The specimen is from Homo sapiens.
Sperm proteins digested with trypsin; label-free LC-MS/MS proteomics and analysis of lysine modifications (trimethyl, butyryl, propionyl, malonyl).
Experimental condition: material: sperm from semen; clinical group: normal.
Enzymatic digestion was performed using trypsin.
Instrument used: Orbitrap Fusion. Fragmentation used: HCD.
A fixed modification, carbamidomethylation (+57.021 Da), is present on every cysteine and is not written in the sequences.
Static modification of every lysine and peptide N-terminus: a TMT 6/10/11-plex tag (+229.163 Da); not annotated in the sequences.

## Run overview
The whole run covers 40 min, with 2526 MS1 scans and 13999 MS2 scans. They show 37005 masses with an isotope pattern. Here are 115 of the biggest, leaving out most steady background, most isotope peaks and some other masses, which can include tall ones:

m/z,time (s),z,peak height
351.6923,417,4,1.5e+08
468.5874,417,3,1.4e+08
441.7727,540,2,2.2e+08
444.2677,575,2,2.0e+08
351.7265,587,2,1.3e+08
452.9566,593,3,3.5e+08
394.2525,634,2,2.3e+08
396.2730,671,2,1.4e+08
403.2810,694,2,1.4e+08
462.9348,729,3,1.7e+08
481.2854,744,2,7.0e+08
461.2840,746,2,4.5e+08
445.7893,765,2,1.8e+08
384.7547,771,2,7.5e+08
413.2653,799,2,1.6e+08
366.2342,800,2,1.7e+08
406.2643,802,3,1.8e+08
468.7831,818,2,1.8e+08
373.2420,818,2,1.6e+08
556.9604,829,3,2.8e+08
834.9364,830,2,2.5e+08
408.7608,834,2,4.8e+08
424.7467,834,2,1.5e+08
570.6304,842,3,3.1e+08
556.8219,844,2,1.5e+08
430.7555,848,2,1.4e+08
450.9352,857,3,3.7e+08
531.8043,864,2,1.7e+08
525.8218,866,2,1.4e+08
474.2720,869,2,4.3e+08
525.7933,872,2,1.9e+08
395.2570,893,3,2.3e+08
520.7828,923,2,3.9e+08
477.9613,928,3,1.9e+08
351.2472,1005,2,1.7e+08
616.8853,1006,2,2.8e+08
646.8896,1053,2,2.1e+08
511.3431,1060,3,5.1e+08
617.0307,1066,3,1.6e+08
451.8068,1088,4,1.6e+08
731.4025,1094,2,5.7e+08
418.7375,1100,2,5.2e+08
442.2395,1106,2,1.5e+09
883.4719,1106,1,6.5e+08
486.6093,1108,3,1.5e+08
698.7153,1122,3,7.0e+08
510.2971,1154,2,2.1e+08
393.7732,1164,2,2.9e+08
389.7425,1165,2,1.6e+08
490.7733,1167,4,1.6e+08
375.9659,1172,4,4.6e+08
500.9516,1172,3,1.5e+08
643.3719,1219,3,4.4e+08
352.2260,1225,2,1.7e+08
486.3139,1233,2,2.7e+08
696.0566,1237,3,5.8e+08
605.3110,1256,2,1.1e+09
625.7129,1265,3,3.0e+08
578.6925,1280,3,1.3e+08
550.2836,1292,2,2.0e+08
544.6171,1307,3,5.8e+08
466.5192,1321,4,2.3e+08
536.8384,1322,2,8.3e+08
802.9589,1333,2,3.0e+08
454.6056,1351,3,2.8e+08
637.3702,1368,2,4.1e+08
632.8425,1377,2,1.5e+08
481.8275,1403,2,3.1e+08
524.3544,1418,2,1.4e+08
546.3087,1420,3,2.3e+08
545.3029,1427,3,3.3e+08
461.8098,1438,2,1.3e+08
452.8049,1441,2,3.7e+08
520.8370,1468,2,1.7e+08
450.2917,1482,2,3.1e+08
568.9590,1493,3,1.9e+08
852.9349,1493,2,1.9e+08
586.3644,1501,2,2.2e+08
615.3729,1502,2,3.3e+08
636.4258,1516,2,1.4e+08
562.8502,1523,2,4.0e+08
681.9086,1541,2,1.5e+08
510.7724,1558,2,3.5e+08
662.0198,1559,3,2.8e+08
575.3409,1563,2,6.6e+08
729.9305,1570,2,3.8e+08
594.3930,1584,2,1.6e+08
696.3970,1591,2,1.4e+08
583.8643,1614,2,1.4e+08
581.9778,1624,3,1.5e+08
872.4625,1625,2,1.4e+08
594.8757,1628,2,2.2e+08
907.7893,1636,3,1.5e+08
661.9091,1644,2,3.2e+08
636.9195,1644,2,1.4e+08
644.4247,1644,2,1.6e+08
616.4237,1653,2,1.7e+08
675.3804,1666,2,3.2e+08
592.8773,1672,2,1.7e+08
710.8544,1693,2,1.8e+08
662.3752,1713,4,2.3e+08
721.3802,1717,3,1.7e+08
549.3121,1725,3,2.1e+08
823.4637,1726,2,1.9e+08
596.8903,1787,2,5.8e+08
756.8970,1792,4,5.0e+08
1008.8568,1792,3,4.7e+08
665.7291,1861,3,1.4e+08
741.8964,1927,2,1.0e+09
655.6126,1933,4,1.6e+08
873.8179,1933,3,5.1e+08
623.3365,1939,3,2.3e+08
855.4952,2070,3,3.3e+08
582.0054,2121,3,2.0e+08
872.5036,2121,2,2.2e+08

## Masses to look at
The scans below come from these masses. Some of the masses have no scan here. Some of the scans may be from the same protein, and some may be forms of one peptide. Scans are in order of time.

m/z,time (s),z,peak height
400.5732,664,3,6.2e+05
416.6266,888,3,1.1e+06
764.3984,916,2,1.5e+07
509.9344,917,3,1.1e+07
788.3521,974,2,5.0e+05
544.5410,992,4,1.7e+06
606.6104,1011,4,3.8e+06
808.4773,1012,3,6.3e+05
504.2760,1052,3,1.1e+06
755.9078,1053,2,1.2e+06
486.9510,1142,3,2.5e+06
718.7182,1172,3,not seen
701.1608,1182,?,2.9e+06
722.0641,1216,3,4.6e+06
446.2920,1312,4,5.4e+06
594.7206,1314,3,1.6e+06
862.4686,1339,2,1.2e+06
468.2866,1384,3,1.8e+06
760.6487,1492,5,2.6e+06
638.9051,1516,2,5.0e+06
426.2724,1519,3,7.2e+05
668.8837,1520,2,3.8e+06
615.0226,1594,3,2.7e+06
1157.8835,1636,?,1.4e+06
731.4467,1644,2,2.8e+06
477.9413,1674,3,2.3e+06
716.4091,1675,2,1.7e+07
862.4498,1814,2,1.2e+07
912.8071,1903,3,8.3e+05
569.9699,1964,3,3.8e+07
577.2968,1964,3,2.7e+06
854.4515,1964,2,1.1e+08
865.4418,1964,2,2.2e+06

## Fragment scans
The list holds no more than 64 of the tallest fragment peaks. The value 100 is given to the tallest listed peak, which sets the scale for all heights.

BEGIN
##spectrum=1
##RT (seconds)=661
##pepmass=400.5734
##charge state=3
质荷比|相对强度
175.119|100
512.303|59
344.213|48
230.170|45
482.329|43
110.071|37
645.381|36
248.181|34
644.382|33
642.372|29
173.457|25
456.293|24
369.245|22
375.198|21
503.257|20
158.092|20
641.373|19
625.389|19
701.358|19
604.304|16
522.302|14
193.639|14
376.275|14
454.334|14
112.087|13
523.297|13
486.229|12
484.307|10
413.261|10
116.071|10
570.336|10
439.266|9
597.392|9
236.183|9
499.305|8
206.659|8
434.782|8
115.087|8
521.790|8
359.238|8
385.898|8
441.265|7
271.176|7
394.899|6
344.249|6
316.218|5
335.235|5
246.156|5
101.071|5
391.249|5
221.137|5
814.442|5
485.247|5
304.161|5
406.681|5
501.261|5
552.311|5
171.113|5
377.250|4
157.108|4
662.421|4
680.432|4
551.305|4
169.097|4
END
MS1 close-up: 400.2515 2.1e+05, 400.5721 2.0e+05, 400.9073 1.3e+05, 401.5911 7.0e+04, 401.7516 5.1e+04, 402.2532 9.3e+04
Fragment ions: 175.119 [y(1)+ +R] | 304.161 [y(2)+ +E] | 375.198 [y(3)+ +A] | 503.257 [y(4)+ +Q] | 604.304 [y(5)+ +T] | 701.358 [y(6)+ +P] | 814.442 [y(7)+ +L] | 193.639 [b(1)++ +R] | 413.261 [b(5)++] | 157.108 [y(1)-H2O+] | 158.092 [y(1)-NH3+] | 485.247 [y(4)-H2O+] | 486.229 [y(4)-NH3+] | 482.329 [b(2)-NH3+] | 680.432 [b(4)-NH3+] | 394.899 [precursor-NH3+++] | 101.071 [imm. Q] | 112.087 [imm. R-NH3] | 230.170 [cleaved tag]
Shortlist:
#1 RLPTQAER 99%

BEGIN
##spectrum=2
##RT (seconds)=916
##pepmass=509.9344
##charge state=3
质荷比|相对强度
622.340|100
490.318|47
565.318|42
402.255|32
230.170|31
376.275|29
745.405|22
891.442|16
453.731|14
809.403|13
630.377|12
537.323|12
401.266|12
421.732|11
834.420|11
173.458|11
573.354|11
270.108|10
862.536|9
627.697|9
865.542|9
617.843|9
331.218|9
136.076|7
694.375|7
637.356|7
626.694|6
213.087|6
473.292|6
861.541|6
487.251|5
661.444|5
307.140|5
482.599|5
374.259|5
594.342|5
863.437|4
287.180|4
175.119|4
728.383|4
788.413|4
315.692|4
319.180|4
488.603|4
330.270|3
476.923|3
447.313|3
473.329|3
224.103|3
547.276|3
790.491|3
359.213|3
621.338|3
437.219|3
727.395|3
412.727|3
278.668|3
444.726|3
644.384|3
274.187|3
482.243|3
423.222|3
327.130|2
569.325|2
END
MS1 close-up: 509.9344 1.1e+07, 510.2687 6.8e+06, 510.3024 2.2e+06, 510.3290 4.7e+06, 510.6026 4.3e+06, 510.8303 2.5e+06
Fragment ions: 376.275 [y(1)+ +K] | 490.318 [y(2)+ +N] | 637.356 [y(3)+ +M(ox)] | 319.180 [y(3)++] | 694.375 [y(4)+ +G] | 809.403 [y(5)+ +N(deam)] | 453.731 [y(6)++ +P] | 482.243 [y(7)++ +G] | 331.218 [b(1)+ +T] | 402.255 [b(2)+ +A] | 565.318 [b(3)+ +Y] | 622.340 [b(4)+ +G] | 834.420 [b(6)+ +PN(deam)] | 891.442 [b(7)+ +G] | 473.292 [y(2)-NH3+] | 573.354 [y(3)-CH4SO+] | 287.180 [y(3)-CH4SO++] | 630.377 [y(4)-CH4SO+] | 745.405 [y(5)-CH4SO+] | 421.732 [y(6)-CH4SO++] | 374.259 [a(2)+] | 537.323 [a(3)+] | 594.342 [a(4)+] | 488.603 [precursor-CH4SO+++] | 213.087 [internal PN(deam)] | 270.108 [internal GPN(deam)] | 327.130 [internal GPN(deam)G] | 136.076 [imm. Y] | 230.170 [cleaved tag]
Shortlist:
#1 TAYGPN(deam)GM(ox)NK 99%

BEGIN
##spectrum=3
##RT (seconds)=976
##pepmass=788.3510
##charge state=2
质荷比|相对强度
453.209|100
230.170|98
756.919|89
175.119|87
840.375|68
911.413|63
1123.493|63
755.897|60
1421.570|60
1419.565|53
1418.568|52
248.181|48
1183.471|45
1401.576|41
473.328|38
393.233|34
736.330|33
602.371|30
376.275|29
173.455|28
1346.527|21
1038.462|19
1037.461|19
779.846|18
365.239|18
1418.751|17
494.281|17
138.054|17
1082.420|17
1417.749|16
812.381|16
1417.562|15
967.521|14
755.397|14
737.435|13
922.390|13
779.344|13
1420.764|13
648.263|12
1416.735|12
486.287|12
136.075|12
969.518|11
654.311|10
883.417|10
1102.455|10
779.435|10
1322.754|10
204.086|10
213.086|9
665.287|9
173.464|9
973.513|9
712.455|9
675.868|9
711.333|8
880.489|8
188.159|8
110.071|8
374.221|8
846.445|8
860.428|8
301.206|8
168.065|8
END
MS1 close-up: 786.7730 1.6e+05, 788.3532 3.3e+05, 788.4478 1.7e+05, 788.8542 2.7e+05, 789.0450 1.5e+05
Fragment ions: 175.119 [y(1)+ +R] | 453.209 [y(3)+ +YD] | 665.287 [y(5)+ +PD] | 736.330 [y(6)+ +A] | 922.390 [y(8)+ +GE] | 1082.420 [y(9)+ +C] | 1183.471 [y(10)+ +T] | 393.233 [b(1)+ +Y] | 494.281 [b(2)+ +T] | 654.311 [b(3)+ +C] | 711.333 [b(4)+ +G] | 840.375 [b(5)+ +E] | 911.413 [b(6)+ +A] | 1123.493 [b(8)+ +PD] | 1401.576 [b(10)+ +YD] | 648.263 [y(5)-NH3+] | 365.239 [a(1)+] | 812.381 [a(5)+] | 883.417 [a(6)+] | 779.344 [precursor-H2O++] | 213.086 [internal PD] | 136.075 [imm. Y] | 230.170 [cleaved tag] | 779.846 [precursor-H2O++ isotope]
Shortlist:
#1 YTCGEAPDYDR 99%

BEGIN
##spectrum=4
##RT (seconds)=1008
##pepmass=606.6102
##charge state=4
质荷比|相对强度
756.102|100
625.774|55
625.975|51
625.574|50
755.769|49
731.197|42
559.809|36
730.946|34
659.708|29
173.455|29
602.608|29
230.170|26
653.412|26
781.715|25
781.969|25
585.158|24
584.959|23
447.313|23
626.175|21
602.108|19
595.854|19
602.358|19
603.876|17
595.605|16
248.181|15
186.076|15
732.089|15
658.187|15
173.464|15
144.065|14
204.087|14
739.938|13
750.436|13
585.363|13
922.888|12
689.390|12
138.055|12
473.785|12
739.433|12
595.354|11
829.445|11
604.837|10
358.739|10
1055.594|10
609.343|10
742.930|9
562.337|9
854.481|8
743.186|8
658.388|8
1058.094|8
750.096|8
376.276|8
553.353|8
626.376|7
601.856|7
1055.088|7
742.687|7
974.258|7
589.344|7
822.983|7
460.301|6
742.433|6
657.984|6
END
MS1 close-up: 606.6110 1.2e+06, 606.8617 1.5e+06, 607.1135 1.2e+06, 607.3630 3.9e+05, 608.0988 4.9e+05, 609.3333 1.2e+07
Fragment ions: 376.276 [y(1)+ +K] | 447.313 [y(2)+ +A] | 562.337 [y(3)+ +D] | 460.301 [y(4)++ +K] | 553.353 [y(6)++ +SV] | 603.876 [y(7)++ +T] | 653.412 [y(8)++ +V] | 739.433 [y(10)++ +GD] | 854.481 [y(12)++ +TE] | 358.739 [b(2)++ +KE] | 473.785 [b(4)++ +TE] | 559.809 [b(6)++ +GD] | 609.343 [b(7)++ +V] | 659.708 [b(12)+++] | 602.108 [precursor-H2O++++] | 602.358 [precursor-NH3++++] | 230.170 [cleaved tag] | 602.608 [precursor-NH3++++ isotope] | 739.938 [y(10)++ isotope]
Shortlist:
#1 KETEGDVTSVKDAK 99%

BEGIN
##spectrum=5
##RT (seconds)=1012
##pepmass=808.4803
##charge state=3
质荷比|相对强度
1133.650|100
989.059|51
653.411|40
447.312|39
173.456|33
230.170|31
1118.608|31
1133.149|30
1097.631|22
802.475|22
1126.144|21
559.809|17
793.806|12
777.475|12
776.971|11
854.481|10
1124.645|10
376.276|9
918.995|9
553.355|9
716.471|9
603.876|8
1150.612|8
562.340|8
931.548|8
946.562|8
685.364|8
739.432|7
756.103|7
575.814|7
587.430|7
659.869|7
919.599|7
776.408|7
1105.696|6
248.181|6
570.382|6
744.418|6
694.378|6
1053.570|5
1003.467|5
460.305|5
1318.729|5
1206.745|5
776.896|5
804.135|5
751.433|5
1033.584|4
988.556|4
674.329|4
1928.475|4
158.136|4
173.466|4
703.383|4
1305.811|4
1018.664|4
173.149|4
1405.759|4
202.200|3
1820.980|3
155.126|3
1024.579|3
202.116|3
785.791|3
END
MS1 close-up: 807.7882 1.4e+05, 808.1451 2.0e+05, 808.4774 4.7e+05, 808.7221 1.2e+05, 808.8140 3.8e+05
Same neutral mass as scan 4, in a different charge state and at about the same time. Recurring here: that scan's y(2)+, y(3)+, y(4)++, y(6)++, y(7)++, y(8)++, y(10)++ and y(12)++.
Fragment ions: 376.276 [y(1)+ +K] | 447.312 [y(2)+ +A] | 562.340 [y(3)+ +D] | 919.599 [y(4)+ +K] | 460.305 [y(4)++] | 1018.664 [y(5)+ +V] | 1105.696 [y(6)+ +S] | 553.355 [y(6)++] | 1206.745 [y(7)+ +T] | 603.876 [y(7)++] | 1305.811 [y(8)+ +V] | 653.411 [y(8)++] | 739.432 [y(10)++ +GD] | 854.481 [y(12)++ +TE] | 918.995 [y(13)++ +E] | 587.430 [b(1)+ +K] | 716.471 [b(2)+ +E] | 946.562 [b(4)+ +TE] | 1118.608 [b(6)+ +GD] | 559.809 [b(6)++] | 1318.729 [b(8)+ +VT] | 659.869 [b(8)++] | 1405.759 [b(9)+ +S] | 703.383 [b(9)++] | 931.548 [b(11)++ +VK] | 989.059 [b(12)++ +D] | 1024.579 [b(13)++ +A] | 694.378 [b(9)-H2O++] | 802.475 [precursor-H2O+++] | 230.170 [cleaved tag]
Shortlist:
#1 KETEGDVTSVKDAK 99%

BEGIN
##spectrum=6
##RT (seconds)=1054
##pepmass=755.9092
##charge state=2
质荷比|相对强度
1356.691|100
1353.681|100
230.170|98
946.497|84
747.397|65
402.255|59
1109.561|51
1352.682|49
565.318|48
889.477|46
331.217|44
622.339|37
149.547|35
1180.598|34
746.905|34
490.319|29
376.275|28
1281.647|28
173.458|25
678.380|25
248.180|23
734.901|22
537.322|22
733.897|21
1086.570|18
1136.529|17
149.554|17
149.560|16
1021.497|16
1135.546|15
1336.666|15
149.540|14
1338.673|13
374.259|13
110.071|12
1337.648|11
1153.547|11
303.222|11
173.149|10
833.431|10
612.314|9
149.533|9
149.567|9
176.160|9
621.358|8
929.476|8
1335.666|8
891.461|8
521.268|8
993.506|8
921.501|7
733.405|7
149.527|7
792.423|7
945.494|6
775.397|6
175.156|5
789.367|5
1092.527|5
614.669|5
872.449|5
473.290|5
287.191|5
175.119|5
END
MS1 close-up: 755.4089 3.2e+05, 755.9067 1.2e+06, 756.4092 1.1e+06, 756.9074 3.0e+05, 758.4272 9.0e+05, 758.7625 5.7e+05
Against scan 2, the neutral mass is about 16.98 Da lighter. The peaks in common include that scan's b(1)+, b(2)+, b(3)+, b(4)+, y(1)+ and y(2)+. Moved by the same mass: that scan's y(5)+ to 792.423.
Fragment ions: 376.275 [y(1)+ +K] | 490.319 [y(2)+ +N] | 621.358 [y(3)+ +M] | 678.380 [y(4)+ +G] | 792.423 [y(5)+ +N] | 889.477 [y(6)+ +P] | 946.497 [y(7)+ +G] | 1109.561 [y(8)+ +Y] | 1180.598 [y(9)+ +A] | 331.217 [b(1)+ +T] | 402.255 [b(2)+ +A] | 565.318 [b(3)+ +Y] | 622.339 [b(4)+ +G] | 833.431 [b(6)+ +PN] | 1021.497 [b(8)+ +GM] | 1135.546 [b(9)+ +N] | 473.290 [y(2)-NH3+] | 775.397 [y(5)-NH3+] | 929.476 [y(7)-NH3+] | 1092.527 [y(8)-NH3+] | 872.449 [b(7)-H2O+] | 303.222 [a(1)+] | 374.259 [a(2)+] | 537.322 [a(3)+] | 993.506 [a(8)+] | 746.905 [precursor-H2O++] | 747.397 [precursor-NH3++] | 230.170 [cleaved tag]
Shortlist:
#1 TAYGPNGMNK 99%

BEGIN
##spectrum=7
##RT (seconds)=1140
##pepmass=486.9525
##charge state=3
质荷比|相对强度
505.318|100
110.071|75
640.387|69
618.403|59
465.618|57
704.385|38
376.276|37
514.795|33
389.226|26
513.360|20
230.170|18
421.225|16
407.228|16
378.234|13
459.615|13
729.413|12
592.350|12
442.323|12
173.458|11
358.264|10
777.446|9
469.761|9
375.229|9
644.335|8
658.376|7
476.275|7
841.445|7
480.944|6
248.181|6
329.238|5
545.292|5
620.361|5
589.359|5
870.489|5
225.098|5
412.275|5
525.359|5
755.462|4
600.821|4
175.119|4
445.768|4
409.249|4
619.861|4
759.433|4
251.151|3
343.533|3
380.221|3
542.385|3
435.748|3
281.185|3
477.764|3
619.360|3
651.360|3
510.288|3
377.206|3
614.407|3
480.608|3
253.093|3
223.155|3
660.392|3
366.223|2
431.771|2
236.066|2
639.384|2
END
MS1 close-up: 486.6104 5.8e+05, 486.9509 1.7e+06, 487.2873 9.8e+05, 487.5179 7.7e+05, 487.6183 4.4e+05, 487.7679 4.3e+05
Fragment ions: 376.276 [y(1)+ +K] | 505.318 [y(2)+ +E] | 618.403 [y(3)+ +L] | 755.462 [y(4)+ +H] | 378.234 [y(4)++] | 870.489 [y(5)+ +N(deam)] | 435.748 [y(5)++] | 377.206 [b(1)+ +M(ox)] | 476.275 [b(2)+ +V] | 589.359 [b(3)+ +I] | 704.385 [b(4)+ +N(deam)] | 841.445 [b(5)+ +H] | 421.225 [b(5)++] | 477.764 [b(6)++ +L] | 358.264 [y(1)-H2O+] | 412.275 [b(2)-CH4SO+] | 525.359 [b(3)-CH4SO+] | 640.387 [b(4)-CH4SO+] | 777.446 [b(5)-CH4SO+] | 465.618 [precursor-CH4SO+++] | 480.944 [precursor-H2O+++] | 223.155 [internal HL-CO] | 225.098 [internal N(deam)H-CO] | 251.151 [internal HL] | 253.093 [internal N(deam)H] | 110.071 [imm. H] | 230.170 [cleaved tag]
Shortlist:
#1 M(ox)VIN(deam)HLEK 99%

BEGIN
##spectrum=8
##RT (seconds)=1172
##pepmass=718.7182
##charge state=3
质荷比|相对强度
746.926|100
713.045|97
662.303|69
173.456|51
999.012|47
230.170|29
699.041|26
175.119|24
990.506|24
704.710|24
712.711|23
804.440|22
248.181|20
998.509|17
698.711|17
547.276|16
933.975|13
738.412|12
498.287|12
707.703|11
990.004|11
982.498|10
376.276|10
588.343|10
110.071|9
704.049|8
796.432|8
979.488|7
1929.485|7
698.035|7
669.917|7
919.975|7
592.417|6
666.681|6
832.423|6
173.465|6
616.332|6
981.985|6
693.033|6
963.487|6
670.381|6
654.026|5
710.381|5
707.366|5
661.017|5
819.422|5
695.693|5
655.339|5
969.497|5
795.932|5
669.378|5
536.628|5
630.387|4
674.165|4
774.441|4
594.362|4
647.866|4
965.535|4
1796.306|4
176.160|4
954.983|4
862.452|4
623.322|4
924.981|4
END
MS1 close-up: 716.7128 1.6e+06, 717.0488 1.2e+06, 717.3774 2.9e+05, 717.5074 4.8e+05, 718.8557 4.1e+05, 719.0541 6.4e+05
Fragment ions: 175.119 [y(1)+ +R] | 588.343 [y(5)+] | 832.423 [y(7)+ +DE] | 979.488 [y(8)+ +F] | 746.926 [y(10)++ +KR] | 804.440 [y(11)++ +D] | 536.628 [y(11)+++] | 547.276 [b(3)+ +AMD] | 662.303 [b(4)+ +D] | 819.422 [b(10)++] | 933.975 [b(12)++ +TQ] | 738.412 [y(10)-NH3++] | 795.932 [y(11)-NH3++] | 710.381 [b(8)-H2O++] | 712.711 [precursor-H2O+++] | 713.045 [precursor-NH3+++] | 230.170 [cleaved tag] | 796.432 [y(11)-NH3++ isotope]
Shortlist:
#1 AMDDKRFDEATQLR 99%

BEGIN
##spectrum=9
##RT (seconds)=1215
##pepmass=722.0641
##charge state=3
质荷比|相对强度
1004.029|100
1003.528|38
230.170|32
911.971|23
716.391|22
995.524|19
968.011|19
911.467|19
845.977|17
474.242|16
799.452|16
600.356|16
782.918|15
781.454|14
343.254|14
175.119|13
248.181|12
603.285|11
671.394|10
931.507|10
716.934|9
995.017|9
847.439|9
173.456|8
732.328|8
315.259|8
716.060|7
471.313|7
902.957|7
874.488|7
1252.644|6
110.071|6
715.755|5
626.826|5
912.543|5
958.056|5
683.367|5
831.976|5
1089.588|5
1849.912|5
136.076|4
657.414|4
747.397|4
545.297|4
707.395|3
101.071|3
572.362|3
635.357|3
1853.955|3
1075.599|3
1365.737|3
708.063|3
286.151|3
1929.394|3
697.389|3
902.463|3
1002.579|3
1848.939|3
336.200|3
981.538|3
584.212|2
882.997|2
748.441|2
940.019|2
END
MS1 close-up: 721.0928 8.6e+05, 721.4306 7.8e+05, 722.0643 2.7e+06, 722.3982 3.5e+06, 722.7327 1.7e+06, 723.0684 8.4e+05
Fragment ions: 175.119 [y(1)+ +R] | 474.242 [y(4)+ +GNQ] | 603.285 [y(5)+ +E] | 732.328 [y(6)+ +E] | 1089.588 [y(7)+ +K] | 545.297 [y(7)++] | 1252.644 [y(8)+ +Y] | 626.826 [y(8)++] | 1365.737 [y(9)+ +L] | 683.367 [y(9)++] | 747.397 [y(10)++ +Q] | 782.918 [y(11)++ +A] | 847.439 [y(12)++ +E] | 911.467 [y(13)++ +Q] | 343.254 [b(1)+ +L] | 471.313 [b(2)+ +Q] | 600.356 [b(3)+ +E] | 671.394 [b(4)+ +A] | 799.452 [b(5)+ +Q] | 912.543 [b(6)+ +L] | 1075.599 [b(7)+ +Y] | 716.934 [b(8)++ +K] | 781.454 [b(9)++ +E] | 845.977 [b(10)++ +E] | 874.488 [b(11)++ +G] | 931.507 [b(12)++ +N] | 286.151 [y(2)-NH3+] | 902.463 [y(13)-H2O++] | 902.957 [y(13)-NH3++] | 315.259 [a(1)+] | 572.362 [a(3)+] | 716.060 [precursor-H2O+++] | 716.391 [precursor-NH3+++] | 101.071 [imm. Q] | 136.076 [imm. Y] | 230.170 [cleaved tag] | 911.971 [y(13)++ isotope]
Shortlist:
#1 LQEAQLYKEEGNQR 99%

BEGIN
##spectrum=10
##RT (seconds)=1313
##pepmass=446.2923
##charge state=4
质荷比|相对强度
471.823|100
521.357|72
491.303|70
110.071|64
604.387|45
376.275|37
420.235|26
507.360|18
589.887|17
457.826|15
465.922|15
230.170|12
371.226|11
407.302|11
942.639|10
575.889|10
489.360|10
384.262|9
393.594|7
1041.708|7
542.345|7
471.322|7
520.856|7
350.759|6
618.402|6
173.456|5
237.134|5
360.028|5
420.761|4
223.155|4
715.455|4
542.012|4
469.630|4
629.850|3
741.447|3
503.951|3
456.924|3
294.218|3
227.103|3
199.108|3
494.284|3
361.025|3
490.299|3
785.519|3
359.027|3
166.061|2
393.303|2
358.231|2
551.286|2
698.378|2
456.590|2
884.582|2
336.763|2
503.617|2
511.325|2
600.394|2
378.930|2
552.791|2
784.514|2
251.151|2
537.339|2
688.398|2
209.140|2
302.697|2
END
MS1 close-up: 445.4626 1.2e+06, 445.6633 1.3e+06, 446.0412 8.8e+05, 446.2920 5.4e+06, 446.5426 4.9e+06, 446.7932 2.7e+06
Fragment ions: 376.275 [y(1)+ +K] | 491.303 [y(2)+ +D] | 604.387 [y(3)+ +I] | 302.697 [y(3)++] | 741.447 [y(4)+ +H] | 371.226 [y(4)++] | 420.761 [y(5)++ +V] | 294.218 [b(1)++ +K] | 350.759 [b(2)++ +I] | 407.302 [b(3)++ +L] | 942.639 [b(4)+ +E] | 471.823 [b(4)++] | 1041.708 [b(5)+ +V] | 521.357 [b(5)++] | 589.887 [b(6)++ +H] | 393.594 [b(6)+++] | 469.630 [b(8)+++ +ID] | 209.140 [internal VH-CO] | 223.155 [internal HI-CO] | 237.134 [internal VH] | 251.151 [internal HI] | 110.071 [imm. H] | 230.170 [cleaved tag]
Shortlist:
#1 KILEVHIDK 99%

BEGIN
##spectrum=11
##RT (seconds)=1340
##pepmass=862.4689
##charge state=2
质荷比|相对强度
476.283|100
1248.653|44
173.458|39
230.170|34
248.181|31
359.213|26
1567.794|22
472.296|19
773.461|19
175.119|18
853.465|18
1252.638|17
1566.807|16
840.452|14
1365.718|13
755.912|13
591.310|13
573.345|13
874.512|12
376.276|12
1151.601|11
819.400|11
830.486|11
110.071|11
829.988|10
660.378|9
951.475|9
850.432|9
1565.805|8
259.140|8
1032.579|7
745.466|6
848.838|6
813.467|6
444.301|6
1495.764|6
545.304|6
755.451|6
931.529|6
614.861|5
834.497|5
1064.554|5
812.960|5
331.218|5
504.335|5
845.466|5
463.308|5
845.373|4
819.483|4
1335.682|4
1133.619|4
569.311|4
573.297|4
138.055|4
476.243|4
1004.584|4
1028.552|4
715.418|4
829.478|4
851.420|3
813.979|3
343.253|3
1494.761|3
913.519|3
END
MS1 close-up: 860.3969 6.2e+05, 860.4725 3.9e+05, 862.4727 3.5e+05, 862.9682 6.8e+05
Fragment ions: 175.119 [y(1)+ +R] | 476.283 [y(4)+ +SIT] | 591.310 [y(5)+ +N(deam)] | 850.432 [y(8)+ +GTT] | 951.475 [y(9)+ +T] | 476.243 [y(9)++] | 1064.554 [y(10)+ +L] | 1151.601 [y(11)+ +S] | 1252.638 [y(12)+ +T] | 1365.718 [y(13)+ +I] | 359.213 [b(1)+ +E] | 472.296 [b(2)+ +I] | 573.345 [b(3)+ +T] | 660.378 [b(4)+ +S] | 773.461 [b(5)+ +L] | 874.512 [b(6)+ +T] | 931.529 [b(7)+ +G] | 1032.579 [b(8)+ +T] | 1133.619 [b(9)+ +T] | 1248.653 [b(10)+ +N(deam)] | 1335.682 [b(11)+ +S] | 259.140 [y(2)-NH3+] | 573.297 [y(5)-H2O+] | 755.451 [b(5)-H2O+] | 913.519 [b(7)-H2O+] | 331.218 [a(1)+] | 444.301 [a(2)+] | 745.466 [a(5)+] | 1004.584 [a(8)+] | 853.465 [precursor-H2O++] | 230.170 [cleaved tag]
Shortlist:
#1 EITSLTGTTN(deam)SITR 99%

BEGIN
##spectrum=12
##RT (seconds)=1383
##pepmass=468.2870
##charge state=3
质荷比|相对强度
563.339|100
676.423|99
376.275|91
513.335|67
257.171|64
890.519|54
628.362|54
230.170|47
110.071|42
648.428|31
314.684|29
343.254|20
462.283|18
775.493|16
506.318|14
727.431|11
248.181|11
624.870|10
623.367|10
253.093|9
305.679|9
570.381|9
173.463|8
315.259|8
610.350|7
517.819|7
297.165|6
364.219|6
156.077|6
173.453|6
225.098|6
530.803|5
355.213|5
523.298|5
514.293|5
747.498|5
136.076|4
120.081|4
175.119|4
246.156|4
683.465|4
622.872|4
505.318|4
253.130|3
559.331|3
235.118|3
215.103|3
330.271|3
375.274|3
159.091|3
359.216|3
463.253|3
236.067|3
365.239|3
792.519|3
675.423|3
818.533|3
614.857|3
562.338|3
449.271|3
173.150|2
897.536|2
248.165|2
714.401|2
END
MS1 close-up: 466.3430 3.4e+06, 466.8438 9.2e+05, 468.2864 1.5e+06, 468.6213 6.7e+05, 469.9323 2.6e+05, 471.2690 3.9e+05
Fragment ions: 376.275 [y(1)+ +K] | 513.335 [y(2)+ +H] | 257.171 [y(2)++] | 628.362 [y(3)+ +D] | 314.684 [y(3)++] | 727.431 [y(4)+ +V] | 364.219 [y(4)++] | 897.536 [y(6)+ +GL] | 449.271 [y(6)++] | 530.803 [y(7)++ +Y] | 343.254 [b(1)+ +L] | 506.318 [b(2)+ +Y] | 563.339 [b(3)+ +G] | 676.423 [b(4)+ +L] | 775.493 [b(5)+ +V] | 890.519 [b(6)+ +D] | 514.293 [b(7)++ +H] | 610.350 [y(3)-H2O+] | 305.679 [y(3)-H2O++] | 355.213 [y(4)-H2O++] | 315.259 [a(1)+] | 648.428 [a(4)+] | 747.498 [a(5)+] | 462.283 [precursor-H2O+++] | 215.103 [internal VD] | 225.098 [internal DH-CO] | 253.093 [internal DH] | 110.071 [imm. H] | 136.076 [imm. Y] | 230.170 [cleaved tag]
Shortlist:
#1 LYGLVDHK 99%

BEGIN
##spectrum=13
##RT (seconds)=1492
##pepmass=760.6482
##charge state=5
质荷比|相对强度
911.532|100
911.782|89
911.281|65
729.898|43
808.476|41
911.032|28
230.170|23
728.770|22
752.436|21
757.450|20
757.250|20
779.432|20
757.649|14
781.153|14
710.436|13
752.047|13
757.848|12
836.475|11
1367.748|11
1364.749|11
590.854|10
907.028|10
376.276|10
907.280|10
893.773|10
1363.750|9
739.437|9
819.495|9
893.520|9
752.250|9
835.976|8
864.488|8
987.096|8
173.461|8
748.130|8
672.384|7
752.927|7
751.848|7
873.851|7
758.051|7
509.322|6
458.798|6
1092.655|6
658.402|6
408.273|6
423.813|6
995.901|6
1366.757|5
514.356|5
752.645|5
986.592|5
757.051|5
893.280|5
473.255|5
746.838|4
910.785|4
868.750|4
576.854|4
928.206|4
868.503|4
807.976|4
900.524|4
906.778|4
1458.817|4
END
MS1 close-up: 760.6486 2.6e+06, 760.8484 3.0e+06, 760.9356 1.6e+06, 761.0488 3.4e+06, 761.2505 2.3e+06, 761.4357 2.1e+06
Fragment ions: 376.276 [y(1)+ +K] | 423.813 [y(3)++ +LK] | 808.476 [y(10)++] | 987.096 [y(11)++ +K] | 658.402 [y(11)+++] | 710.436 [y(13)+++ +GV] | 748.130 [y(14)+++ +L] | 781.153 [y(15)+++ +V] | 819.495 [y(16)+++ +D] | 873.851 [y(17)+++ +Y] | 928.206 [y(18)+++ +Y] | 408.273 [b(3)++ +VKE] | 458.798 [b(4)++ +T] | 509.322 [b(5)++ +T] | 590.854 [b(6)++ +Y] | 672.384 [b(7)++ +Y] | 729.898 [b(8)++ +D] | 779.432 [b(9)++ +V] | 835.976 [b(10)++ +L] | 864.488 [b(11)++ +G] | 1092.655 [b(13)++ +VK] | 728.770 [b(13)+++] | 757.051 [precursor-H2O^5] | 757.250 [precursor-NH3^5] | 514.356 [internal GVK] | 230.170 [cleaved tag] | 757.450 [precursor-NH3^5 isotope] | 757.649 [precursor-NH3^5 2nd isotope] | 757.848 [precursor-NH3^5 3rd isotope] | 836.475 [b(10)++ isotope]
Shortlist:
#1 VKETTYYDVLGVKPNATQEELKK 99%

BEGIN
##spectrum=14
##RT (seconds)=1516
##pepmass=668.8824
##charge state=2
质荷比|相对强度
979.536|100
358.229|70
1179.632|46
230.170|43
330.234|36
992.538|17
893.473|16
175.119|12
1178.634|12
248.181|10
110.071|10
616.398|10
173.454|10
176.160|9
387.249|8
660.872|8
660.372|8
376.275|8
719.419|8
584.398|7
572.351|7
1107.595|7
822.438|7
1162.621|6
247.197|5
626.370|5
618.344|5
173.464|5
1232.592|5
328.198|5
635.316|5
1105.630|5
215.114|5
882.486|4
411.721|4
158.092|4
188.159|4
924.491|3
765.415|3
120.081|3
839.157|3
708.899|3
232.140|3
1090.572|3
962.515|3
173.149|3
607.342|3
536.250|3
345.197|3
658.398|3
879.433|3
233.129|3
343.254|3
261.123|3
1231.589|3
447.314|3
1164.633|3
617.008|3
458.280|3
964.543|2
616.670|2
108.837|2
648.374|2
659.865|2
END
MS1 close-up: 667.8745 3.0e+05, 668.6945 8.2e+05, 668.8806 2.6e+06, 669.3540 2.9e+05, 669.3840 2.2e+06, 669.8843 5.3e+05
Fragment ions: 175.119 [y(1)+ +R] | 232.140 [y(2)+ +G] | 572.351 [y(6)+] | 719.419 [y(7)+ +F] | 882.486 [y(8)+ +Y] | 979.536 [y(9)+ +P] | 358.229 [b(1)+ +Q] | 618.344 [b(3)+ +PY] | 765.415 [b(4)+ +F] | 822.438 [b(5)+ +G] | 893.473 [b(6)+ +A] | 992.538 [b(7)+ +V] | 1105.630 [b(8)+ +I] | 158.092 [y(1)-NH3+] | 215.114 [y(2)-NH3+] | 328.198 [y(3)-NH3+] | 962.515 [y(9)-NH3+] | 330.234 [a(1)+] | 964.543 [a(7)+] | 660.372 [precursor-NH3++] | 233.129 [internal PY-CO] | 261.123 [internal PY] | 536.250 [internal PYFGA] | 635.316 [internal PYFGAV] | 120.081 [imm. F] | 230.170 [cleaved tag] | 660.872 [precursor-NH3++ isotope]
Shortlist:
#1 QPYFGAVIGR 99%

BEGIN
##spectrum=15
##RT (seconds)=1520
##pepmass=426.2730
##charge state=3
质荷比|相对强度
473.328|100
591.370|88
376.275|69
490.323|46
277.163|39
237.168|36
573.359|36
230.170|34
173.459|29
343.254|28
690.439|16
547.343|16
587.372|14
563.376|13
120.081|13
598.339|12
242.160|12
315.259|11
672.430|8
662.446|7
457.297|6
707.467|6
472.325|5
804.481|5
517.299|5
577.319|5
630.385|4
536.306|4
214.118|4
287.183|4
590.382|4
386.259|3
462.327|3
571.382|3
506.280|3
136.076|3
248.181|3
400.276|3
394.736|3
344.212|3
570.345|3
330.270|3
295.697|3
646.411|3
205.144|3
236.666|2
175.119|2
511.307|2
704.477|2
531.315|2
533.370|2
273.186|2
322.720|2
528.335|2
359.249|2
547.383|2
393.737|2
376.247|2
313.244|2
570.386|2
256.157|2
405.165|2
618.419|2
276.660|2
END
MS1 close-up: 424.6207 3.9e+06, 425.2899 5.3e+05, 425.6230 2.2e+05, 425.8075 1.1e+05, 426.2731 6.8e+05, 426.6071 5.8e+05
Fragment ions: 376.275 [y(1)+ +K] | 473.328 [y(2)+ +P] | 237.168 [y(2)++] | 587.372 [y(3)+ +N] | 343.254 [b(1)+ +I] | 490.323 [b(2)+ +F] | 591.370 [b(3)+ +T] | 690.439 [b(4)+ +V] | 804.481 [b(5)+ +N] | 359.249 [y(1)-NH3+] | 570.345 [y(3)-NH3+] | 573.359 [b(3)-H2O+] | 672.430 [b(4)-H2O+] | 315.259 [a(1)+] | 462.327 [a(2)+] | 563.376 [a(3)+] | 662.446 [a(4)+] | 214.118 [internal VN] | 120.081 [imm. F] | 230.170 [cleaved tag]
Shortlist:
#1 IFTVNPK 98%

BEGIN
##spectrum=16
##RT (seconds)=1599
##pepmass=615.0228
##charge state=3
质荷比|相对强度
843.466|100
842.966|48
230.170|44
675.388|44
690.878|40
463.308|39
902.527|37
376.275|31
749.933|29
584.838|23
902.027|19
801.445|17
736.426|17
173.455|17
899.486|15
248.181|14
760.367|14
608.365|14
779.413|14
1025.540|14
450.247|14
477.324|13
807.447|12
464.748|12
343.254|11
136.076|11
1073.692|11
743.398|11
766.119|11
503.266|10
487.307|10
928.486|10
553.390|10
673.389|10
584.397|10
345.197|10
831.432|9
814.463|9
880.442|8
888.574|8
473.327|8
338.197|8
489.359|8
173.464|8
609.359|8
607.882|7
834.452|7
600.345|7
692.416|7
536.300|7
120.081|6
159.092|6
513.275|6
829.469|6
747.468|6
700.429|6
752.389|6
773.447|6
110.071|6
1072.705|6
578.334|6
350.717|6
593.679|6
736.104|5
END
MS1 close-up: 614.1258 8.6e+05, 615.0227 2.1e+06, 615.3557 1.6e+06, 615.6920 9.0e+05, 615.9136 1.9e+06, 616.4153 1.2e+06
Fragment ions: 376.275 [y(1)+ +K] | 463.308 [y(2)+ +S] | 578.334 [y(3)+ +D] | 675.388 [y(4)+ +P] | 338.197 [y(4)++] | 749.933 [y(11)++] | 345.197 [b(1)+ +N(deam)] | 503.266 [b(3)+ +GT] | 899.486 [b(6)+ +LPW] | 584.838 [b(8)++ +LR] | 690.878 [b(10)++ +PD] | 814.463 [y(5)-NH3+] | 159.092 [imm. W] | 230.170 [cleaved tag]
Shortlist:
#1 N(deam)GTLPWLRPDSK 99%

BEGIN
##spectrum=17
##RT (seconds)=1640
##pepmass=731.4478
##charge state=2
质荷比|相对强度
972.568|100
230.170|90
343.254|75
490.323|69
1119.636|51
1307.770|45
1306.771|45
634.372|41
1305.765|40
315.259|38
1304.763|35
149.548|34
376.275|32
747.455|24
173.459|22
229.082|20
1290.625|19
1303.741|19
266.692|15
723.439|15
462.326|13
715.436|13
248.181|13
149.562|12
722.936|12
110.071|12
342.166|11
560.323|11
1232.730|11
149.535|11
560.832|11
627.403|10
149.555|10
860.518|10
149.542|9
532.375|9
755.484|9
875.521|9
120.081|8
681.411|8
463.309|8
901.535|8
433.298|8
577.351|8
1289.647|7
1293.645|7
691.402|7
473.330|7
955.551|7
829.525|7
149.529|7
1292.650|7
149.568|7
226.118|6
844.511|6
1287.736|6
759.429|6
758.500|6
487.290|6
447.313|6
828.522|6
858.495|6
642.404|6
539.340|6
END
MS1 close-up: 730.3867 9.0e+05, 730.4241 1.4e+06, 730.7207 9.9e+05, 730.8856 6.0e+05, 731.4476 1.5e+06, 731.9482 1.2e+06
Fragment ions: 376.275 [y(1)+ +K] | 463.309 [y(2)+ +S] | 577.351 [y(3)+ +N] | 634.372 [y(4)+ +G] | 747.455 [y(5)+ +L] | 875.521 [y(6)+ +Q] | 972.568 [y(7)+ +P] | 1119.636 [y(8)+ +F] | 560.323 [y(8)++] | 343.254 [b(1)+ +I] | 490.323 [b(2)+ +F] | 715.436 [b(4)+ +PQ] | 828.522 [b(5)+ +L] | 858.495 [y(6)-NH3+] | 315.259 [a(1)+] | 462.326 [a(2)+] | 722.936 [precursor-NH3++] | 226.118 [internal PQ] | 120.081 [imm. F] | 230.170 [cleaved tag] | 723.439 [precursor-NH3++ isotope]
Shortlist:
#1 IFPQLGNSK 99%

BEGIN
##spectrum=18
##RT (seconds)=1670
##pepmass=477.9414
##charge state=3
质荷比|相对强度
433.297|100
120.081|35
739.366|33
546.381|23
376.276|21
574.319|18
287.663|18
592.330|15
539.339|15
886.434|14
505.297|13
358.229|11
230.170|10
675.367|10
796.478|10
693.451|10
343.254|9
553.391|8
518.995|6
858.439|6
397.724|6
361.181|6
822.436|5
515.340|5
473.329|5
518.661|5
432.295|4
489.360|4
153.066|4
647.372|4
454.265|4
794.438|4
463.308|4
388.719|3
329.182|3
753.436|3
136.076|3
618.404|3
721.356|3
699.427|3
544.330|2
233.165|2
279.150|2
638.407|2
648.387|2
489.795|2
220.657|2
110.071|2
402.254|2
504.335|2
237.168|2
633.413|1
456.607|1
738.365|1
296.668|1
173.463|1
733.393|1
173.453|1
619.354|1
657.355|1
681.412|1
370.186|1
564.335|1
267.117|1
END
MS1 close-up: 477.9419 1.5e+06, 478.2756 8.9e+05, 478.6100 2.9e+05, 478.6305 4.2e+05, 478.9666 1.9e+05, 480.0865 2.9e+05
Fragment ions: 376.276 [y(1)+ +K] | 433.297 [y(2)+ +G] | 546.381 [y(3)+ +L] | 693.451 [y(4)+ +F] | 358.229 [b(1)+ +Q] | 505.297 [b(2)+ +F] | 592.330 [b(3)+ +S] | 739.366 [b(4)+ +M(ox)] | 886.434 [b(5)+ +F] | 574.319 [b(3)-H2O+] | 675.367 [b(4)-CH4SO+] | 721.356 [b(4)-H2O+] | 822.436 [b(5)-CH4SO+] | 564.335 [a(3)+] | 858.439 [a(5)+] | 456.607 [precursor-CH4SO+++] | 120.081 [imm. F] | 230.170 [cleaved tag]
Shortlist:
#1 QFSM(ox)FLGK 99%

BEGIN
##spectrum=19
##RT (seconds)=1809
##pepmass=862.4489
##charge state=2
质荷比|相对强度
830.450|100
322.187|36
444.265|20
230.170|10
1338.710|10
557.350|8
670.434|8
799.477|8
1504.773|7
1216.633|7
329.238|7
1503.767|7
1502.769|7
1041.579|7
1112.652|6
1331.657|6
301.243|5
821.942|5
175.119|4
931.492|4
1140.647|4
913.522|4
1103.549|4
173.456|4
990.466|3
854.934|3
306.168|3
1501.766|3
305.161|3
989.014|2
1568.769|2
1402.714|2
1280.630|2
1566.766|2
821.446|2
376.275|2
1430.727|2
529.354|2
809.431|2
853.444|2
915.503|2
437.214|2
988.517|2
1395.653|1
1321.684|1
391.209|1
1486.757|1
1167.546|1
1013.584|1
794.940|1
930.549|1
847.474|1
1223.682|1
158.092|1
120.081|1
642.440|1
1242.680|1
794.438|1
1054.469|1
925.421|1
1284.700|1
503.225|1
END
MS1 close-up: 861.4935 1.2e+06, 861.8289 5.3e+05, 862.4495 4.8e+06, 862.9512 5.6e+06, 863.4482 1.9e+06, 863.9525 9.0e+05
Fragment ions: 175.119 [y(1)+ +R] | 322.187 [y(2)+ +F] | 437.214 [y(3)+ +D] | 925.421 [y(7)+] | 1054.469 [y(8)+ +E] | 1167.546 [y(9)+ +I] | 1280.630 [y(10)+ +I] | 1395.653 [y(11)+ +D] | 329.238 [b(1)+ +V] | 444.265 [b(2)+ +D] | 557.350 [b(3)+ +I] | 670.434 [b(4)+ +I] | 799.477 [b(5)+ +E] | 913.522 [b(6)+ +N] | 1041.579 [b(7)+ +Q] | 1140.647 [b(8)+ +V] | 1402.714 [b(10)+ +M(ox)D] | 158.092 [y(1)-NH3+] | 305.161 [y(2)-NH3+] | 990.466 [y(8)-CH4SO+] | 1103.549 [y(9)-CH4SO+] | 1216.633 [y(10)-CH4SO+] | 1331.657 [y(11)-CH4SO+] | 1223.682 [b(9)-CH4SO+] | 1338.710 [b(10)-CH4SO+] | 301.243 [a(1)+] | 529.354 [a(3)+] | 642.440 [a(4)+] | 1013.584 [a(7)+] | 1112.652 [a(8)+] | 830.450 [precursor-CH4SO++] | 853.444 [precursor-H2O++] | 120.081 [imm. F] | 230.170 [cleaved tag]
Shortlist:
#1 VDIIENQVM(ox)DFR 99%

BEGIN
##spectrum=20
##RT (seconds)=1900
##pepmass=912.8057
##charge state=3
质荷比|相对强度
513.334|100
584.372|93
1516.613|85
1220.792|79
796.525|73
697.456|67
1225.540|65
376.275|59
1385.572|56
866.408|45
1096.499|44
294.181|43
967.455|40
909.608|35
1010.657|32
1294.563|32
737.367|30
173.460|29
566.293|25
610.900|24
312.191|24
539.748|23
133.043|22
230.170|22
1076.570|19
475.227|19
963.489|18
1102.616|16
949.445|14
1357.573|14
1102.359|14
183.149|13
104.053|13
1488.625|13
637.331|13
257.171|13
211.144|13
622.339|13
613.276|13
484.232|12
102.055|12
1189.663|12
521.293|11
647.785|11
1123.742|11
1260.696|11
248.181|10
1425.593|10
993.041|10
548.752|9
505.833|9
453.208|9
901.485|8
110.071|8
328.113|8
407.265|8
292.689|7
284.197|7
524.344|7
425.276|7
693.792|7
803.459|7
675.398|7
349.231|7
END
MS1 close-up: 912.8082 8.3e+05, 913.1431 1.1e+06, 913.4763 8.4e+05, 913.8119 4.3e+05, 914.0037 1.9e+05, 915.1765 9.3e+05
Fragment ions: 376.275 [y(1)+ +K] | 513.334 [y(2)+ +H] | 257.171 [y(2)++] | 584.372 [y(3)+ +A] | 292.689 [y(3)++] | 697.456 [y(4)+ +L] | 349.231 [y(4)++] | 796.525 [y(5)+ +V] | 909.608 [y(6)+ +I] | 1010.657 [y(7)+ +T] | 505.833 [y(7)++] | 1123.742 [y(8)+ +L] | 1220.792 [y(9)+ +P] | 610.900 [y(9)++] | 521.293 [b(3)+ +GYA] | 622.339 [b(4)+ +T] | 737.367 [b(5)+ +D] | 866.408 [b(6)+ +E] | 967.455 [b(7)+ +T] | 1096.499 [b(8)+ +E] | 1225.540 [b(9)+ +E] | 1385.572 [b(10)+ +C] | 1516.613 [b(11)+ +M] | 949.445 [b(7)-H2O+] | 1357.573 [a(10)+] | 1488.625 [a(11)+] | 183.149 [internal PL-CO] | 211.144 [internal PL] | 284.197 [internal VLA] | 294.181 [internal PLT-H2O] | 312.191 [internal PLT] | 425.276 [internal PLTI] | 524.344 [internal PLTIV] | 102.055 [imm. E] | 104.053 [imm. M] | 110.071 [imm. H] | 133.043 [imm. C(cam)] | 230.170 [cleaved tag]
Shortlist:
#1 GYATDETEECMPLTIVLAHK 99%

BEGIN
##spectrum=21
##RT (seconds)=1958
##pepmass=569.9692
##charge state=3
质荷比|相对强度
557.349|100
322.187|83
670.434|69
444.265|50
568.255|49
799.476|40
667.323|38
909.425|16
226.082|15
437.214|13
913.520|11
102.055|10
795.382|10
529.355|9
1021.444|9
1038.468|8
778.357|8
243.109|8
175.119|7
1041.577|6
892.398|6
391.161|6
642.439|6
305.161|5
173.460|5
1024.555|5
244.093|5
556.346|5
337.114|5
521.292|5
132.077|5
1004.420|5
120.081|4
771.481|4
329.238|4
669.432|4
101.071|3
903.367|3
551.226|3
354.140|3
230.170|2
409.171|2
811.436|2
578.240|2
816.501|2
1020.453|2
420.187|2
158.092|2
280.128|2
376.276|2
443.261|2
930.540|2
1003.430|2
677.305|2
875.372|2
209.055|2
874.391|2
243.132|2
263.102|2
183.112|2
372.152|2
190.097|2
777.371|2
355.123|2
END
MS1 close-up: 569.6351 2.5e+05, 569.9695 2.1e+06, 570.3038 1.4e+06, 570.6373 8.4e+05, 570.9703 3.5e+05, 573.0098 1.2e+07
Relative to scan 19, the neutral mass is about 16.00 Da lighter. The peaks in common include that scan's b(3)+, b(4)+, b(5)+, b(6)+, b(7)+, y(1)+, y(2)+ and y(3)+. Shifted by that mass: that scan's y(7)+ to 909.425, y(8)+ to 1038.468.
Fragment ions: 175.119 [y(1)+ +R] | 322.187 [y(2)+ +F] | 437.214 [y(3)+ +D] | 568.255 [y(4)+ +M] | 667.323 [y(5)+ +V] | 795.382 [y(6)+ +Q] | 909.425 [y(7)+ +N] | 1038.468 [y(8)+ +E] | 329.238 [b(1)+ +V] | 444.265 [b(2)+ +D] | 557.349 [b(3)+ +I] | 670.434 [b(4)+ +I] | 799.476 [b(5)+ +E] | 913.520 [b(6)+ +N] | 1041.577 [b(7)+ +Q] | 158.092 [y(1)-NH3+] | 305.161 [y(2)-NH3+] | 420.187 [y(3)-NH3+] | 551.226 [y(4)-NH3+] | 777.371 [y(6)-H2O+] | 778.357 [y(6)-NH3+] | 892.398 [y(7)-NH3+] | 1020.453 [y(8)-H2O+] | 1021.444 [y(8)-NH3+] | 1024.555 [b(7)-NH3+] | 529.355 [a(3)+] | 642.439 [a(4)+] | 771.481 [a(5)+] | 226.082 [internal EN-H2O] | 243.109 [internal NQ] | 243.132 [internal IE] | 244.093 [internal EN] | 263.102 [internal DF] | 354.140 [internal ENQ-H2O] | 372.152 [internal ENQ] | 101.071 [imm. Q] | 102.055 [imm. E] | 120.081 [imm. F] | 230.170 [cleaved tag]
Shortlist:
#1 VDIIENQVMDFR 99%

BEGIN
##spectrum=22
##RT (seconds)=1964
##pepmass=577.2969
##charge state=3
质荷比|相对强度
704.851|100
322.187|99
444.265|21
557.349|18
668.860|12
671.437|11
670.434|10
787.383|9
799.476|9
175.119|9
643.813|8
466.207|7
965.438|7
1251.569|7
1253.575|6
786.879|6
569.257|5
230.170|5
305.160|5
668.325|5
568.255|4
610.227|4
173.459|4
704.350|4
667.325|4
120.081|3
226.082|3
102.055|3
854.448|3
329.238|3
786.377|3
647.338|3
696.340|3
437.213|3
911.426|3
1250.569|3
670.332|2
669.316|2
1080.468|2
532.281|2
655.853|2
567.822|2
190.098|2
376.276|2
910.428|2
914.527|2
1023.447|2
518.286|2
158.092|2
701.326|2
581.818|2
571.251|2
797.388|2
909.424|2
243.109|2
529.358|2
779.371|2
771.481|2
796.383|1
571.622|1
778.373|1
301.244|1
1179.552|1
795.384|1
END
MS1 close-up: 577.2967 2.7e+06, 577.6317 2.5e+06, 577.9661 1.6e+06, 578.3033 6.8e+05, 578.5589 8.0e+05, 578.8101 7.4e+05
Compared with scan 21, the neutral mass is about 21.98 Da heavier. Shared peaks include scan 21's b(4)+, y(1)+, y(2)+, y(3)+, y(4)+, y(5)+, y(6)+ and y(7)+.
Fragment ions: 175.119 [y(1)+ +R] | 322.187 [y(2)+ +F] | 437.213 [y(3)+ +D] | 568.255 [y(4)+ +M] | 667.325 [y(5)+ +V] | 795.384 [y(6)+ +Q] | 909.424 [y(7)+ +N] | 643.813 [y(10)++ +IIE(na)] | 701.326 [y(11)++ +D] | 329.238 [b(1)+ +V] | 444.265 [b(2)+ +D] | 557.349 [b(3)+ +I] | 670.434 [b(4)+ +I] | 158.092 [y(1)-NH3+] | 305.160 [y(2)-NH3+] | 301.244 [a(1)+] | 529.358 [a(3)+] | 571.622 [precursor-NH3+++] | 243.109 [internal NQ] | 120.081 [imm. F] | 230.170 [cleaved tag]
Shortlist:
#1 VDIIENQVMDFR with a sodium ion in place of a proton (+21.982 Da); the site is not settled 90%

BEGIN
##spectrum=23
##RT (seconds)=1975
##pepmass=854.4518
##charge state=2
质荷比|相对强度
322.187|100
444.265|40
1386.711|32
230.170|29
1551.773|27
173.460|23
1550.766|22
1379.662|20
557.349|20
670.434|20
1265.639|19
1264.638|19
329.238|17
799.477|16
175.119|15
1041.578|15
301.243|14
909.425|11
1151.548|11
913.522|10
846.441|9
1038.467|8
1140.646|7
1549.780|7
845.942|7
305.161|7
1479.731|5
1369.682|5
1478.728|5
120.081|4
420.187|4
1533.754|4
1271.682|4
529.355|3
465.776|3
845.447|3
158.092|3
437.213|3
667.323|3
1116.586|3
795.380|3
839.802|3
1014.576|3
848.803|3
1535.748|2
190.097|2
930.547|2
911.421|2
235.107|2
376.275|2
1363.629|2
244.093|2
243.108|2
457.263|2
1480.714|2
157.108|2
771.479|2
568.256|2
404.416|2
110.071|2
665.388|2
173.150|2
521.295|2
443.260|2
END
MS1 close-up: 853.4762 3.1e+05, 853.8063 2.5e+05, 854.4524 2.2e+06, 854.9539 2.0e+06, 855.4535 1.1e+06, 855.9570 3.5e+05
Same neutral mass as scan 21, at another charge and at about the same time. The peaks in common include scan 21's y(1)+, y(2)+, y(3)+, y(4)+, y(5)+, y(6)+, y(7)+ and y(8)+.
Fragment ions: 175.119 [y(1)+ +R] | 322.187 [y(2)+ +F] | 437.213 [y(3)+ +D] | 568.256 [y(4)+ +M] | 667.323 [y(5)+ +V] | 795.380 [y(6)+ +Q] | 909.425 [y(7)+ +N] | 1038.467 [y(8)+ +E] | 1151.548 [y(9)+ +I] | 1264.638 [y(10)+ +I] | 1379.662 [y(11)+ +D] | 329.238 [b(1)+ +V] | 444.265 [b(2)+ +D] | 557.349 [b(3)+ +I] | 670.434 [b(4)+ +I] | 799.477 [b(5)+ +E] | 913.522 [b(6)+ +N] | 1041.578 [b(7)+ +Q] | 1140.646 [b(8)+ +V] | 1271.682 [b(9)+ +M] | 1386.711 [b(10)+ +D] | 157.108 [y(1)-H2O+] | 158.092 [y(1)-NH3+] | 305.161 [y(2)-NH3+] | 420.187 [y(3)-NH3+] | 1369.682 [b(10)-NH3+] | 301.243 [a(1)+] | 529.355 [a(3)+] | 771.479 [a(5)+] | 845.447 [precursor-H2O++] | 845.942 [precursor-NH3++] | 243.108 [internal NQ] | 244.093 [internal EN] | 120.081 [imm. F] | 230.170 [cleaved tag] | 846.441 [precursor-NH3++ isotope] | 1265.639 [y(10)+ isotope]
Shortlist:
#1 VDIIENQVMDFR 99%

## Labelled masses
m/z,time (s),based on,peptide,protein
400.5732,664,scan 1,RLPTQAER,TEX55
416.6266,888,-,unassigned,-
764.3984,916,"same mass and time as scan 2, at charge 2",TAYGPN(deam)GM(ox)NK,CCT8
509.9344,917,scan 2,TAYGPN(deam)GM(ox)NK,CCT8
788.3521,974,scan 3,YTCGEAPDYDR,GSTM3
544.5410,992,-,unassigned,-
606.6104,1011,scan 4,KETEGDVTSVKDAK,CCT8
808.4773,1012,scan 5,KETEGDVTSVKDAK,CCT8
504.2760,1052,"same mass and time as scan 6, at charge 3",TAYGPNGMNK,CCT8
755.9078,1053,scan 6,TAYGPNGMNK,CCT8
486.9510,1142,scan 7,M(ox)VIN(deam)HLEK,CCT8
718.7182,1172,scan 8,AMDDKRFDEATQLR,PFKL
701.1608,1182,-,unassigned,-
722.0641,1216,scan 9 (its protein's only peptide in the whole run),LQEAQLYKEEGNQR,TTC9C (rests on one peptide)
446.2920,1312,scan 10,KILEVHIDK,DNAJA1
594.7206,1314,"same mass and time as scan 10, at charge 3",KILEVHIDK,DNAJA1
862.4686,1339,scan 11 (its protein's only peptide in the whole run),EITSLTGTTN(deam)SITR,CABS1 (rests on one peptide)
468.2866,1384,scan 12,LYGLVDHK,TEX55
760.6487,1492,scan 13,VKETTYYDVLGVKPNATQEELKK,DNAJA1
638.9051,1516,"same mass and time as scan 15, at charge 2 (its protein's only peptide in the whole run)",IFTVNPK,LPIN1 (or a close relative) (rests on one peptide)
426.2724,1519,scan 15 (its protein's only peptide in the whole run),IFTVNPK,LPIN1 (or a close relative) (rests on one peptide)
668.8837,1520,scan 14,QPYFGAVIGR,GALM
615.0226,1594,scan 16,N(deam)GTLPWLRPDSK,MAT2A
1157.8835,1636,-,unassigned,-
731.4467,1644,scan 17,IFPQLGNSK,TEX55
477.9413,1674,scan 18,QFSM(ox)FLGK,GSTM3
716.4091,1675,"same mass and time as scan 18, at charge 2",QFSM(ox)FLGK,GSTM3
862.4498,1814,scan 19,VDIIENQVM(ox)DFR,GSTM3
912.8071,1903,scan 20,GYATDETEECMPLTIVLAHK,MAT2A
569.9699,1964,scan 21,VDIIENQVMDFR,GSTM3
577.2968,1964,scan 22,"VDIIENQVMDFR, carrying a sodium ion in place of a proton (+21.982 Da) at an undetermined site",GSTM3
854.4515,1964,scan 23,VDIIENQVMDFR,GSTM3
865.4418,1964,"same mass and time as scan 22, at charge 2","VDIIENQVMDFR plus a sodium ion in place of a proton (+21.982 Da), site not determined",GSTM3

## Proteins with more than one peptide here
- Scans 1, 12 and 17: 3 peptides of Testis-specific expressed protein 55 (TEX55, Q96M34). These scans cover residues 149-156, 294-301 and 373-381 of its 536 residues.
- Scans 2, 4, 5, 6 and 7: 3 peptides of T-complex protein 1 subunit theta (CCT8, P50990). These scans cover residues 45-62 and 225-238 of its 548 residues.
- Scans 3, 18, 19, 21, 22 and 23: 3 peptides of Glutathione S-transferase Mu 3 (GSTM3, P21266). These scans cover residues 37-47, 101-112 and 141-148 of its 225 residues.
- Scans 10 and 13: 2 peptides of DnaJ homolog subfamily A member 1 (DNAJA1, P31689). These scans cover residues 2-24 and 206-214 of its 397 residues.
- Scans 16 and 20: 2 peptides of S-adenosylmethionine synthase isoform type-2 (MAT2A, P31153). These scans cover residues 140-159 and 170-181 of its 395 residues.